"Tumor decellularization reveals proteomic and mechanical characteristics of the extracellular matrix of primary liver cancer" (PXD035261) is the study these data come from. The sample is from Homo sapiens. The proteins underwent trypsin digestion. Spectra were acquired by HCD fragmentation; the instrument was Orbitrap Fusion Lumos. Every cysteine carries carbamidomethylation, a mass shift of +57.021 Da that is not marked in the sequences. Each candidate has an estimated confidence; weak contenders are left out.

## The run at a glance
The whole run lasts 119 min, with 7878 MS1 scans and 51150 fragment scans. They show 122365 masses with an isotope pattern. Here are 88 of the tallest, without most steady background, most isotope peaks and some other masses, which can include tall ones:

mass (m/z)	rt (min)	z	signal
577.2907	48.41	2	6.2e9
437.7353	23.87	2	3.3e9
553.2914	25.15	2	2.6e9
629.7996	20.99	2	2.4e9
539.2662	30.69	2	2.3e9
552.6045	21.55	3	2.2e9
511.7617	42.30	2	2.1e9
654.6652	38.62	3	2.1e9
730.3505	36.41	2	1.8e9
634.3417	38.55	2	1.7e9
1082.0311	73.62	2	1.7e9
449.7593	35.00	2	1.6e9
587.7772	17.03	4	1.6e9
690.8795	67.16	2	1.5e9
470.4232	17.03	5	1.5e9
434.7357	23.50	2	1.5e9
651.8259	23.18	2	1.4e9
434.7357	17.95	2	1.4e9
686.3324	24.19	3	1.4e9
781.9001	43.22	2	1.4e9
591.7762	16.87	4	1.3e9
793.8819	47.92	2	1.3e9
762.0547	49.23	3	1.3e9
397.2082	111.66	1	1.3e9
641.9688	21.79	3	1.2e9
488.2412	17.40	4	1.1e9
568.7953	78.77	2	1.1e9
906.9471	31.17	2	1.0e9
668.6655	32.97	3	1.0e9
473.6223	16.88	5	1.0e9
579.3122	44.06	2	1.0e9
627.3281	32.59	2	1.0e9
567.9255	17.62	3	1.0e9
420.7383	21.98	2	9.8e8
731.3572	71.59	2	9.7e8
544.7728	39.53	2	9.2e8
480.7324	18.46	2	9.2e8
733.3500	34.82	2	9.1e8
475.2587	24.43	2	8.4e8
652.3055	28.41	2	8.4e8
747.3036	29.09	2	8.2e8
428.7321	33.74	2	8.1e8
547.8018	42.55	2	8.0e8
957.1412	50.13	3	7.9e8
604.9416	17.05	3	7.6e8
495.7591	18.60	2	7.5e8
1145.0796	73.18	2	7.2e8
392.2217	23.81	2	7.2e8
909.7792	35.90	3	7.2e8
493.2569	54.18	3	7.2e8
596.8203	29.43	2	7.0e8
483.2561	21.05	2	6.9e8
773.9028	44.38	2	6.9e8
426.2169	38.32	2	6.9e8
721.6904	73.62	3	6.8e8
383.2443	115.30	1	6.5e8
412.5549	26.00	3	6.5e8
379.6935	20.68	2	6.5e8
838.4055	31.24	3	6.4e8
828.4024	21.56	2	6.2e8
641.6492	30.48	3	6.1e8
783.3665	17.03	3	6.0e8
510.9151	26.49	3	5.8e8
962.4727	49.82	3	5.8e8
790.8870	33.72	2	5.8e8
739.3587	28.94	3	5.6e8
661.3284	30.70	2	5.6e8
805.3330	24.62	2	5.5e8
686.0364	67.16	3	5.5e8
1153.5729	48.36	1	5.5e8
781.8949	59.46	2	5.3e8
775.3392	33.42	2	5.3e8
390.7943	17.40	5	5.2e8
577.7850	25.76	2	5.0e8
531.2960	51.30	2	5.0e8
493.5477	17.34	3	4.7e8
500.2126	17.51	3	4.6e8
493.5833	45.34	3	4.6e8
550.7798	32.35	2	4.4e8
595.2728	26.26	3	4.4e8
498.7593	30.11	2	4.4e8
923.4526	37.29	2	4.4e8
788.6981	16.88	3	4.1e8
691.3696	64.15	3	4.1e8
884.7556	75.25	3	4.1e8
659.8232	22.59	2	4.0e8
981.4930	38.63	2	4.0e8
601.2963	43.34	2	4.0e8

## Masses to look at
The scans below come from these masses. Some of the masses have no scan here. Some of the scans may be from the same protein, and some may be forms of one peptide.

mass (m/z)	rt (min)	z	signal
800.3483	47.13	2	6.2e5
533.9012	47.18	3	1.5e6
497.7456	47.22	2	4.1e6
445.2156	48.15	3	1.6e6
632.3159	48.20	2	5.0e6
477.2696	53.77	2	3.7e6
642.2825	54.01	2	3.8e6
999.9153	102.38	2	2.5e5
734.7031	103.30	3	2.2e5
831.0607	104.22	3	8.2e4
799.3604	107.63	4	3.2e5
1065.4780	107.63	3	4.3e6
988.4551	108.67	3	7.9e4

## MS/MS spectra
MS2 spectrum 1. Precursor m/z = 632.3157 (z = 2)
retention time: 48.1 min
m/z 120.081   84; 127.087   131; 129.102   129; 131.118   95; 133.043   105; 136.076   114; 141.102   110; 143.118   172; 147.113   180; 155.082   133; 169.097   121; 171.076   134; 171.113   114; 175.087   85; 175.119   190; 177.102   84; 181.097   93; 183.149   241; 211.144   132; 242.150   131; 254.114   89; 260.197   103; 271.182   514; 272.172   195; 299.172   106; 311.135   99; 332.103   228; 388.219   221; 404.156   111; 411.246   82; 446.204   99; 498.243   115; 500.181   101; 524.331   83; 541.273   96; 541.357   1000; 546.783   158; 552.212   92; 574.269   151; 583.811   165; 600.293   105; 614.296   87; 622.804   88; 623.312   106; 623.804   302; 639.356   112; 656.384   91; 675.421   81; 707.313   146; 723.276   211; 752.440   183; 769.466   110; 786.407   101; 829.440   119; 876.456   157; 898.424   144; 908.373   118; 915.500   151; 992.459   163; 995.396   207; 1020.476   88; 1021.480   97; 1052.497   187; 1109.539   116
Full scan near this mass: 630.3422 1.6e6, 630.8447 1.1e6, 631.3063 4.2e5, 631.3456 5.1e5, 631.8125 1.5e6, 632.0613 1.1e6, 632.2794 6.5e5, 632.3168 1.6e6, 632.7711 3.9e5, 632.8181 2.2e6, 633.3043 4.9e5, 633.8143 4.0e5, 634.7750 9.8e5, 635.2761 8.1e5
Peptide: GNCYLDIRPR [near certain]
Protein: Fibrillin-1 (FBN1, P35555)
Fragment matches: immonium C(cam) (133.043) | immonium Y (136.076) | y1 (175.119) | y2 (272.172) | b3 (332.103) | y3-NH3 (411.246) | y4-NH3 (524.331) | y4 (541.357) | y8^2 (546.783) | internal CYLD (552.212) | parent-H2O^2 (623.312) | parent-NH3^2 (623.804) | y5-NH3 (639.356) | y5 (656.384) | b6 (723.276) | y6-NH3 (752.440) | y6 (769.466) | y7-NH3 (915.500) | b8 (992.459)

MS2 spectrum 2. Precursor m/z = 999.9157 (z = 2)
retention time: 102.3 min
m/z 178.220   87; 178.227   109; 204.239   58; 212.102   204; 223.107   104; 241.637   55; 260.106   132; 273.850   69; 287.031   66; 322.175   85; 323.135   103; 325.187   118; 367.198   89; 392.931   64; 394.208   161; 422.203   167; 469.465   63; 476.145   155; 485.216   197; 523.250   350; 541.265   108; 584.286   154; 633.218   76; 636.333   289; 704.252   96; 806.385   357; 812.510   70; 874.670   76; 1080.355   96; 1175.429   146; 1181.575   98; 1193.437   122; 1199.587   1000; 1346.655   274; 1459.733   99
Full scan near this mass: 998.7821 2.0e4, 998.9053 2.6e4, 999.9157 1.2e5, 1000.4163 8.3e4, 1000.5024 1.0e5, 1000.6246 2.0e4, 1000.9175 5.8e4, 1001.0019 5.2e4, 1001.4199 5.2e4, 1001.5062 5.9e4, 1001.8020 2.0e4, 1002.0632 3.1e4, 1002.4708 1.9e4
Peptide: ACEDIDECSLPNICVFG [very likely]
Protein: Fibrillin-1 (FBN1, P35555)
Fragment matches: y2 (223.107) | y3 (322.175) | internal LPN (325.187) | b4 (476.145) | internal PNIC (485.216) | internal PNICV (584.286) | b6 (704.252) | y7 (806.385) | b9 (1080.355) | b10-H2O (1175.429) | b10 (1193.437)

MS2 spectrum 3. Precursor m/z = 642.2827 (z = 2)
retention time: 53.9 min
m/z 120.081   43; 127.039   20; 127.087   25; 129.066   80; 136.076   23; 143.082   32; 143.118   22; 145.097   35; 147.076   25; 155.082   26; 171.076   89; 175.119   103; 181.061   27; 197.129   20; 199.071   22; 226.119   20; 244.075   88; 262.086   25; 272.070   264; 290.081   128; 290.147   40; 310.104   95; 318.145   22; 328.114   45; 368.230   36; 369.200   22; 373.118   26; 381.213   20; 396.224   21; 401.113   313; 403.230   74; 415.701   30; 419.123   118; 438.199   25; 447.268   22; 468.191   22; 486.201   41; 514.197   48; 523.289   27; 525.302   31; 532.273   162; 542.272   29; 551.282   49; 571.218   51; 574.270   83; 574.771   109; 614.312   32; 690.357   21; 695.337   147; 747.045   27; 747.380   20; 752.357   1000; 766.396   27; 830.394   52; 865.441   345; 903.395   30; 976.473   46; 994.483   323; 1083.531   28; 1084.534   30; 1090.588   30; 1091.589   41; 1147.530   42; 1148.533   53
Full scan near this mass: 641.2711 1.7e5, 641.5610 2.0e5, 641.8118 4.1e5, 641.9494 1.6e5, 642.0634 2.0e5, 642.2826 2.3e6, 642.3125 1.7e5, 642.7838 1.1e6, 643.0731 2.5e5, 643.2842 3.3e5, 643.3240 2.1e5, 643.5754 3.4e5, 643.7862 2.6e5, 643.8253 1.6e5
Peptide: ECEIGYELDR [near certain]
Protein: Fibrillin-1 (FBN1, P35555)
Fragment matches: immonium Y (136.076) | y1 (175.119) | a2 (262.086) | b2-H2O (272.070) | b2 (290.081) | y2 (290.147) | b3-H2O (401.113) | y3 (403.230) | b3 (419.123) | b4-H2O (514.197) | y4 (532.273) | b5-H2O (571.218) | y5 (695.337) | y6 (752.357) | y7 (865.441) | y8-H2O (976.473) | y8 (994.483)

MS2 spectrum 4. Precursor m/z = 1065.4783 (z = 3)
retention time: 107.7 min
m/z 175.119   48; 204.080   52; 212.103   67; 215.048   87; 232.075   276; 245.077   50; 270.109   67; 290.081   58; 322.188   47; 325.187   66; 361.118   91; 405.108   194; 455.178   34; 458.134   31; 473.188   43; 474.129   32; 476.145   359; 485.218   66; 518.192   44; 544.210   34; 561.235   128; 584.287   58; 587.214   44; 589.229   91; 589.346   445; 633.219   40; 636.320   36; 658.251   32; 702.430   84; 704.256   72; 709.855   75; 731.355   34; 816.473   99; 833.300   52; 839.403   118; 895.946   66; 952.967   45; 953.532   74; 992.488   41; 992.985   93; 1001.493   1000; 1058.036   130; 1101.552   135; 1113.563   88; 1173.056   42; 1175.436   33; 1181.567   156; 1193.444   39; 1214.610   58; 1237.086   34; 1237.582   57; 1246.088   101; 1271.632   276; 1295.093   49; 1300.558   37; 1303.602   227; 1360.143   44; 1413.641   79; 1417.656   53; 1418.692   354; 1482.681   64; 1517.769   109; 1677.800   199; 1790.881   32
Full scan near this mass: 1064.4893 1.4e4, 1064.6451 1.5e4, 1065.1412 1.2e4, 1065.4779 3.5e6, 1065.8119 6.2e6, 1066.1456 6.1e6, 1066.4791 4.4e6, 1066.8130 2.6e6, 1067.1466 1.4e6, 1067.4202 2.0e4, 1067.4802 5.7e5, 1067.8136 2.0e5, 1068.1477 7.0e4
Against scan 2, the neutral mass is about 1195.60 Da heavier. Recurring here: scan 2's b4, b6 and b10. Shifted by that mass: that scan's y2 to 1418.692 (y12 here), y3 to 1517.769 (y13 here).
Peptide: ACEDIDECSLPNICVFGTCHNLPGLFR [near certain]
Protein: Fibrillin-1 (FBN1, P35555)
Fragment matches: y1 (175.119) | a2 (204.080) | internal PN (212.103) | b2 (232.075) | internal ED (245.077) | internal CE (290.081) | y2 (322.188) | internal LPN (325.187) | b3 (361.118) | internal CED (405.108) | b4-H2O (458.134) | internal EDID (473.188) | b4 (476.145) | internal PNIC (485.218) | internal CEDI (518.192) | a5 (561.235) | internal PNICV (584.287) | b5 (589.229) | y5 (589.346) | y11^2 (636.320) | y6 (702.430) | b6 (704.256) | y12^2 (709.855) | internal PNICVF (731.355) | y7 (816.473) | b7 (833.300) | y14^2 (839.403) | y15^2 (895.946) | y16^2 (952.967) | y8 (953.532) | y17-H2O^2 (992.488) | y17-NH3^2 (992.985) | y17^2 (1001.493) | y18^2 (1058.036) | y19^2 (1101.552) | y9 (1113.563) | y20-NH3^2 (1173.056) | b10-H2O (1175.436) | y20^2 (1181.567) | b10 (1193.444) | y10 (1214.610) | y21-H2O^2 (1237.086) | y21-NH3^2 (1237.582) | y21^2 (1246.088) | y11 (1271.632) | y22-NH3^2 (1295.093) | y22^2 (1303.602) | y23^2 (1360.143) | y24^2 (1417.656) | y12 (1418.692) | y13 (1517.769) | y14 (1677.800) | y15 (1790.881)

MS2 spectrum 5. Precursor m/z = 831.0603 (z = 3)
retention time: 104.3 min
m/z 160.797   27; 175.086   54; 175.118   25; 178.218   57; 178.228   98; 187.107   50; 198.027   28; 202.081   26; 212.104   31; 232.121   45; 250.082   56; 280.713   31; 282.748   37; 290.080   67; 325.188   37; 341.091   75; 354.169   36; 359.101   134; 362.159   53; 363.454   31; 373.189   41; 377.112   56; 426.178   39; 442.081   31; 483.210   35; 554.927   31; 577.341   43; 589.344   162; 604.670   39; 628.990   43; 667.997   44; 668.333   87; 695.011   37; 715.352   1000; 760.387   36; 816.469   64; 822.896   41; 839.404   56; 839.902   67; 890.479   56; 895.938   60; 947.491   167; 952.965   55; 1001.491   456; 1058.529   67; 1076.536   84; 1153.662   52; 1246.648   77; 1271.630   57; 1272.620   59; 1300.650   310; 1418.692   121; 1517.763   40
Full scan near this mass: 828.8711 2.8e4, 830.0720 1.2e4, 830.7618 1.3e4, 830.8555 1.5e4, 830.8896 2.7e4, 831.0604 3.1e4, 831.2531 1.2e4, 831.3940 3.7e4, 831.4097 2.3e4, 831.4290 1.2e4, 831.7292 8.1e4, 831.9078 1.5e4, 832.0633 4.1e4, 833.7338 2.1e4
Against scan 4, the neutral mass is about 703.25 Da lighter. The peaks in common include that scan's y7, y11, y12, y13, y14^2, y15^2, y16^2 and y17^2.
Peptide: ECSLPNICVFGTCHNLPGLFR [near certain]
Protein: Fibrillin-1 (FBN1, P35555)
Fragment matches: y1 (175.118) | b2 (290.080) | internal LPN (325.188) | b3-H2O (359.101) | internal ICV (373.189) | b3 (377.112) | y5 (589.344) | y7 (816.469) | y14^2 (839.404) | y14^2 13C (839.902) | y15^2 (895.938) | y16^2 (952.965) | y17^2 (1001.491) | y11 (1271.630) | y12 (1418.692) | y13 (1517.763)

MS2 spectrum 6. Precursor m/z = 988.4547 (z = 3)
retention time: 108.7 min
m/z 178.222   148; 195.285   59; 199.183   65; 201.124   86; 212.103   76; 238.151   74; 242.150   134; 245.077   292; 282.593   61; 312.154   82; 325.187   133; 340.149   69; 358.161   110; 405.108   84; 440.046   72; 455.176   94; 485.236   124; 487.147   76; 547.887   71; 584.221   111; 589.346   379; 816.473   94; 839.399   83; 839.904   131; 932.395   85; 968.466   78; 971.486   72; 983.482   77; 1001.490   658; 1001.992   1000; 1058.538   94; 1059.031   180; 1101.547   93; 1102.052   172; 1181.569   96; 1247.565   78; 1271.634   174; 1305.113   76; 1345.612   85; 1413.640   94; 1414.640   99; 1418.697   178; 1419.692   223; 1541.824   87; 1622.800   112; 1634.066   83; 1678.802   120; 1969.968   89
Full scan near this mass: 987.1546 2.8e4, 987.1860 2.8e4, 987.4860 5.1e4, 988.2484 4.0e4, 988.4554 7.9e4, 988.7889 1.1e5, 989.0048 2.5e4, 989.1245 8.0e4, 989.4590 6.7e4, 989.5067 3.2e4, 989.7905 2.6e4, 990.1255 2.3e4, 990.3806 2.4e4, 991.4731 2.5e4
Against scan 4, this peptide measures about 231.07 Da lighter. Recurring here: scan 4's y5, y7, y11, y12, y14^2, y17^2, y19^2 and y20^2. Moved by the same mass: that scan's b4 to 245.077 (b2 here), b5 to 358.161 (b3 here).
Peptide: EDIDECSLPNICVFGTCHNLPGLFR [very likely]
Protein: Fibrillin-1 (FBN1, P35555)
Fragment matches: b2 (245.077) | internal LPN (325.187) | b3-H2O (340.149) | b3 (358.161) | internal DEC (405.108) | b4-H2O (455.176) | b5-H2O (584.221) | y5 (589.346) | y7 (816.473) | y14^2 (839.399) | y14^2 13C (839.904) | y17^2 (1001.490) | y17^2 13C (1001.992) | y19^2 (1101.547) | y19^2 13C (1102.052) | y20^2 (1181.569) | y11 (1271.634) | y12 (1418.697) | y12 13C (1419.692)

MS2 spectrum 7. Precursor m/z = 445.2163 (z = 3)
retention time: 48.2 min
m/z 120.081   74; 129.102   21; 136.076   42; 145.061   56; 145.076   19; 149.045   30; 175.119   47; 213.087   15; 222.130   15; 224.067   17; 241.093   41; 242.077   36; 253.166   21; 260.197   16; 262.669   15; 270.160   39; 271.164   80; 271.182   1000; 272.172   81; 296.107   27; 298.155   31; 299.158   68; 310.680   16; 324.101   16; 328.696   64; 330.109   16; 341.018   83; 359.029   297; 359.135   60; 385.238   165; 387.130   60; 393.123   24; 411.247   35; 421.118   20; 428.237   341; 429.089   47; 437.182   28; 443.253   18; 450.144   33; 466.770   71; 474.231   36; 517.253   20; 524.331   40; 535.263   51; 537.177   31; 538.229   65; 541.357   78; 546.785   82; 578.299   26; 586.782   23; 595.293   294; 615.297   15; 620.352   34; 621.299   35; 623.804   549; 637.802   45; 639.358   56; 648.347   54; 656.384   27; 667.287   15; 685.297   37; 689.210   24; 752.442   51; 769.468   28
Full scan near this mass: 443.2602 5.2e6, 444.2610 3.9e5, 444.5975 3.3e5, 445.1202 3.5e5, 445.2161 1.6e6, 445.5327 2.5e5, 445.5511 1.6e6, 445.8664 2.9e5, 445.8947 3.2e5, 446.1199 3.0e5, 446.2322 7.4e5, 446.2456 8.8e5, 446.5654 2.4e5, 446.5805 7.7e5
Relative to scan 1, this peptide measures about 70.01 Da heavier. Shared peaks include that scan's y1, y2, y4, y5, y6 and y8^2.
Peptide: SGN[Ammonia-loss]CYLDIRPR [very likely]
Protein: Fibrillin-1 (FBN1, P35555)
Fragment matches: immonium Y (136.076) | b2 (145.061) | y1 (175.119) | b3-H2O (224.067) | b3 (242.077) | y4-NH3^2 (262.669) | y4^2 (271.182) | y2 (272.172) | internal CY-CO (296.107) | internal CY (324.101) | y5^2 (328.696) | y6^2 (385.238) | y3-NH3 (411.247) | internal N[Ammonia-loss]CY (421.118) | y7^2 (466.770) | y4-NH3 (524.331) | y4 (541.357) | y8^2 (546.785) | y9-NH3^2 (586.782) | y9^2 (595.293) | y10^2 (623.804) | y5-NH3 (639.358) | y5 (656.384) | y6-NH3 (752.442) | y6 (769.468)

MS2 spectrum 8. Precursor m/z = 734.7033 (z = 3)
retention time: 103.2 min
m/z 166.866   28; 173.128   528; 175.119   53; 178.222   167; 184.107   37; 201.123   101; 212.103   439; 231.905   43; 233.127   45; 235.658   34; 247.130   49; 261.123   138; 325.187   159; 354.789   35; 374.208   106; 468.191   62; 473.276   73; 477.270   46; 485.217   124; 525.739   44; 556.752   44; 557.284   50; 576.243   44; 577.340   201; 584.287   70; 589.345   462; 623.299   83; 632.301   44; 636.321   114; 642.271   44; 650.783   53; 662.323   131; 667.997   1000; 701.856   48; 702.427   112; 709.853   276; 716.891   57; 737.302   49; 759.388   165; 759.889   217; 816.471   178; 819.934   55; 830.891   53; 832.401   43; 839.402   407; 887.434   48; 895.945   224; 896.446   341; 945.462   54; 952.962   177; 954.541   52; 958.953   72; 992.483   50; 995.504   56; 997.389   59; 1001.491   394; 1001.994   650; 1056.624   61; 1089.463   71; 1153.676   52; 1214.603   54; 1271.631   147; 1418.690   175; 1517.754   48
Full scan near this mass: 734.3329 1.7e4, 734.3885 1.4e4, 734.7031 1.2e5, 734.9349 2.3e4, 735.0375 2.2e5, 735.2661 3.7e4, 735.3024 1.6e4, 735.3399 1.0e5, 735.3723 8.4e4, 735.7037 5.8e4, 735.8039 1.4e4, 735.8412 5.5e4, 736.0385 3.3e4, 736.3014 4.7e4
Relative to scan 5, this peptide measures about 289.07 Da lighter. The peaks in common include scan 5's y7, y11, y12, y13, y14^2, y15^2, y16^2 and y17^2.
Peptide: SLPNICVFGTCHNLPGLFR [near certain]
Protein: Fibrillin-1 (FBN1, P35555)
Fragment matches: a2 (173.128) | y1 (175.119) | internal PN-CO (184.107) | b2 (201.123) | internal PN (212.103) | internal LPN (325.187) | y8^2 (477.270) | internal PNIC (485.217) | y9^2 (557.284) | internal PNICV (584.287) | y5 (589.345) | y11^2 (636.321) | y17^3 (667.997) | y6 (702.427) | y12^2 (709.853) | y13^2 (759.388) | y13^2 13C (759.889) | y7 (816.471) | y14-NH3^2 (830.891) | y14^2 (839.402) | y15-NH3^2 (887.434) | y15^2 (895.945) | y15^2 13C (896.446) | y16^2 (952.962) | y17-H2O^2 (992.483) | y17^2 (1001.491) | y17^2 13C (1001.994) | y10 (1214.603) | y11 (1271.631) | y12 (1418.690) | y13 (1517.754)

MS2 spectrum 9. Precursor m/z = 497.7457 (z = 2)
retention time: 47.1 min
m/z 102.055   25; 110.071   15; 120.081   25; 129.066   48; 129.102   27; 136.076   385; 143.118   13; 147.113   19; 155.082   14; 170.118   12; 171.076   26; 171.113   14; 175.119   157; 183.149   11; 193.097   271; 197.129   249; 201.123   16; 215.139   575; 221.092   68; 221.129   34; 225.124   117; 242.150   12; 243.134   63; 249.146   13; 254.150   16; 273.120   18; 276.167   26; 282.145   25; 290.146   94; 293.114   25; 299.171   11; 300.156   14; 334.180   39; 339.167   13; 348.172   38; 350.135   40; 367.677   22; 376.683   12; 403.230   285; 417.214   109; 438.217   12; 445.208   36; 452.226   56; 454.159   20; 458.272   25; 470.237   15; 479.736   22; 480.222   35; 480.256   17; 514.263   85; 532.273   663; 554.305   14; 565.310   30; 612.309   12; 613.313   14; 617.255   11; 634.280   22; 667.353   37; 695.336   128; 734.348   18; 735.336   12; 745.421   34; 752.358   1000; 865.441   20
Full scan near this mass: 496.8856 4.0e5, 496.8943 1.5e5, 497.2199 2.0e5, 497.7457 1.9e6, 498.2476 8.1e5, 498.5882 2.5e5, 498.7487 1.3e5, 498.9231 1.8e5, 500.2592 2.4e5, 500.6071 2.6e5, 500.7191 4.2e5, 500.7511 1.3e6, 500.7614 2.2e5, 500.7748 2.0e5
Compared with scan 3, the neutral mass is about 289.07 Da lighter. The peaks in common include that scan's y1, y2, y3, y4, y5, y6 and y7.
Peptide: EIGYELDR [near certain]
Protein: Fibrillin-1 (FBN1, P35555)
Fragment matches: a1 (102.055) | immonium Y (136.076) | internal IG-CO (143.118) | internal IG (171.113) | y1 (175.119) | internal GY-CO (193.097) | a2 (215.139) | internal GY (221.092) | b2-H2O (225.124) | b2 (243.134) | y2-NH3 (273.120) | b3-H2O (282.145) | y2 (290.146) | internal YE (293.114) | b3 (300.156) | y5-H2O^2 (339.167) | y5^2 (348.172) | internal GYE (350.135) | y6-H2O^2 (367.677) | y6^2 (376.683) | y3 (403.230) | b4-H2O (445.208) | y4-H2O (514.263) | y4 (532.273) | y5 (695.336) | y6-H2O (734.348) | y6-NH3 (735.336) | y6 (752.358) | y7 (865.441)

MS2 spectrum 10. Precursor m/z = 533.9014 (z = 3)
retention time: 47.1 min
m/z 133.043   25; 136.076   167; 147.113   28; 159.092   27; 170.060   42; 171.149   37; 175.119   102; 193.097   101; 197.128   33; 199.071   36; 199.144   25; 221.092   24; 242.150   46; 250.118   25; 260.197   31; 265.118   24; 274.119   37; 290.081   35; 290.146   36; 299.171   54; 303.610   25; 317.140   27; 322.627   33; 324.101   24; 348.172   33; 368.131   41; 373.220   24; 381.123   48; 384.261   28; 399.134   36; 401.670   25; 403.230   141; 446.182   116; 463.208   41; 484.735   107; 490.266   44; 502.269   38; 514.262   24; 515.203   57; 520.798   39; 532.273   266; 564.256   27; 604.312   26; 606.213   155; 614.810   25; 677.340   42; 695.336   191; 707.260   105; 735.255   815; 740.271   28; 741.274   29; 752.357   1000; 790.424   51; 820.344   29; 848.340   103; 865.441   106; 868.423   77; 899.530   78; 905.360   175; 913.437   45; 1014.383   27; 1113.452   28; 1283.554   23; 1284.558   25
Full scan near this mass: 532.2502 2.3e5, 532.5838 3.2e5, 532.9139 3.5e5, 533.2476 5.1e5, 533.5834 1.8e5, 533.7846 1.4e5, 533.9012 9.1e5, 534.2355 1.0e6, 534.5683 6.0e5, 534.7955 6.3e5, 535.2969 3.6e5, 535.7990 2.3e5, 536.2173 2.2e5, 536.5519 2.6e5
Compared with scan 3, this peptide measures about 316.13 Da heavier. Recurring here: scan 3's y1, y2, y3, y4, y5, y6 and y7. Moved by the same mass: scan 3's b2 to 606.213 (b4 here), b3 to 735.255 (b5 here).
Peptide: RCECEIGYELDR [near certain]
Protein: Fibrillin-1 (FBN1, P35555)
Fragment matches: immonium C(cam) (133.043) | immonium Y (136.076) | y1 (175.119) | internal GY-CO (193.097) | internal GY (221.092) | internal CE (290.081) | y2 (290.146) | b4^2 (303.610) | b2 (317.140) | y5^2 (348.172) | b5^2 (368.131) | y3 (403.230) | b3 (446.182) | y4-H2O (514.262) | y4 (532.273) | b4 (606.213) | y5 (695.336) | a5 (707.260) | b5 (735.255) | y6 (752.357) | a6 (820.344) | b6 (848.340) | y7 (865.441) | b7 (905.360) | y10 (1283.554) | y10 13C (1284.558)

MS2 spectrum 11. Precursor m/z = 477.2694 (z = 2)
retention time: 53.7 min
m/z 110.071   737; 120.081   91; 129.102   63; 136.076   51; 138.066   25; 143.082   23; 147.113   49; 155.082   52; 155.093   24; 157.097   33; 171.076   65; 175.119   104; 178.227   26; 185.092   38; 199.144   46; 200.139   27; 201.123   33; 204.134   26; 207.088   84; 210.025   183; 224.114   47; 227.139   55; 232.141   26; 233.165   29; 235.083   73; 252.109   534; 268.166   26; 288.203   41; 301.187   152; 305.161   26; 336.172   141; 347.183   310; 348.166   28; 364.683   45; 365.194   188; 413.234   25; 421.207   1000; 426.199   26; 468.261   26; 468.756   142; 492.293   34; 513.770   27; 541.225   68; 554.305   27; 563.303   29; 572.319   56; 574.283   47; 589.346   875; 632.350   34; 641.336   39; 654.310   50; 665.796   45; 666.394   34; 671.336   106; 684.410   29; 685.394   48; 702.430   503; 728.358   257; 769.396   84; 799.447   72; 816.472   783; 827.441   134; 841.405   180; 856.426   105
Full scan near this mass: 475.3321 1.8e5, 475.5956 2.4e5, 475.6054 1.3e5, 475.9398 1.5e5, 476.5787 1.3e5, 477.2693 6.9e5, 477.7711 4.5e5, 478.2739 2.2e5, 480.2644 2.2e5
Relative to scan 8, the neutral mass is about 1248.56 Da lighter. Recurring here: that scan's y1, y5, y6 and y7.
Peptide: HNLPGLFR [near certain]
Protein: Fibrillin-1 (FBN1, P35555)
Fragment matches: immonium H (110.071) | immonium F (120.081) | internal PG (155.082) | y1 (175.119) | a2 (224.114) | b2-NH3 (235.083) | b2 (252.109) | internal LPG (268.166) | y2-NH3 (305.161) | b3-H2O (347.183) | b3-NH3 (348.166) | b3 (365.194) | parent-H2O^2 (468.261) | parent-NH3^2 (468.756) | y4 (492.293) | y5-NH3 (572.319) | y5 (589.346) | b6 (632.350) | y6 (702.430) | y7-NH3 (799.447) | y7 (816.472)

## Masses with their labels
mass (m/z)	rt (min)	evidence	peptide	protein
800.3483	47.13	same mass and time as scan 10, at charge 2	RCECEIGYELDR	FBN1
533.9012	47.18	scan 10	RCECEIGYELDR	FBN1
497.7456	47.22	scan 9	EIGYELDR	FBN1
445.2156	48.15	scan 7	SGN[Ammonia-loss]CYLDIRPR	FBN1
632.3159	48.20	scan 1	GNCYLDIRPR	FBN1
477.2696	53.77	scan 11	HNLPGLFR	FBN1
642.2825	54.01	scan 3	ECEIGYELDR	FBN1
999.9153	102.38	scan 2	ACEDIDECSLPNICVFG	FBN1
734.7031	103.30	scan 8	SLPNICVFGTCHNLPGLFR	FBN1
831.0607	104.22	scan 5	ECSLPNICVFGTCHNLPGLFR	FBN1
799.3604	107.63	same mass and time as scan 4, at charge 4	ACEDIDECSLPNICVFGTCHNLPGLFR	FBN1
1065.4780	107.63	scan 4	ACEDIDECSLPNICVFGTCHNLPGLFR	FBN1
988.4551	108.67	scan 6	EDIDECSLPNICVFGTCHNLPGLFR	FBN1

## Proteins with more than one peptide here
- Scans 1, 2, 3, 4, 5, 6, 7, 8, 9, 10 and 11: 11 peptides of Fibrillin-1 (FBN1, P35555). These scans cover residues 1443-1480 and 1531-1541 of its 2871 residues.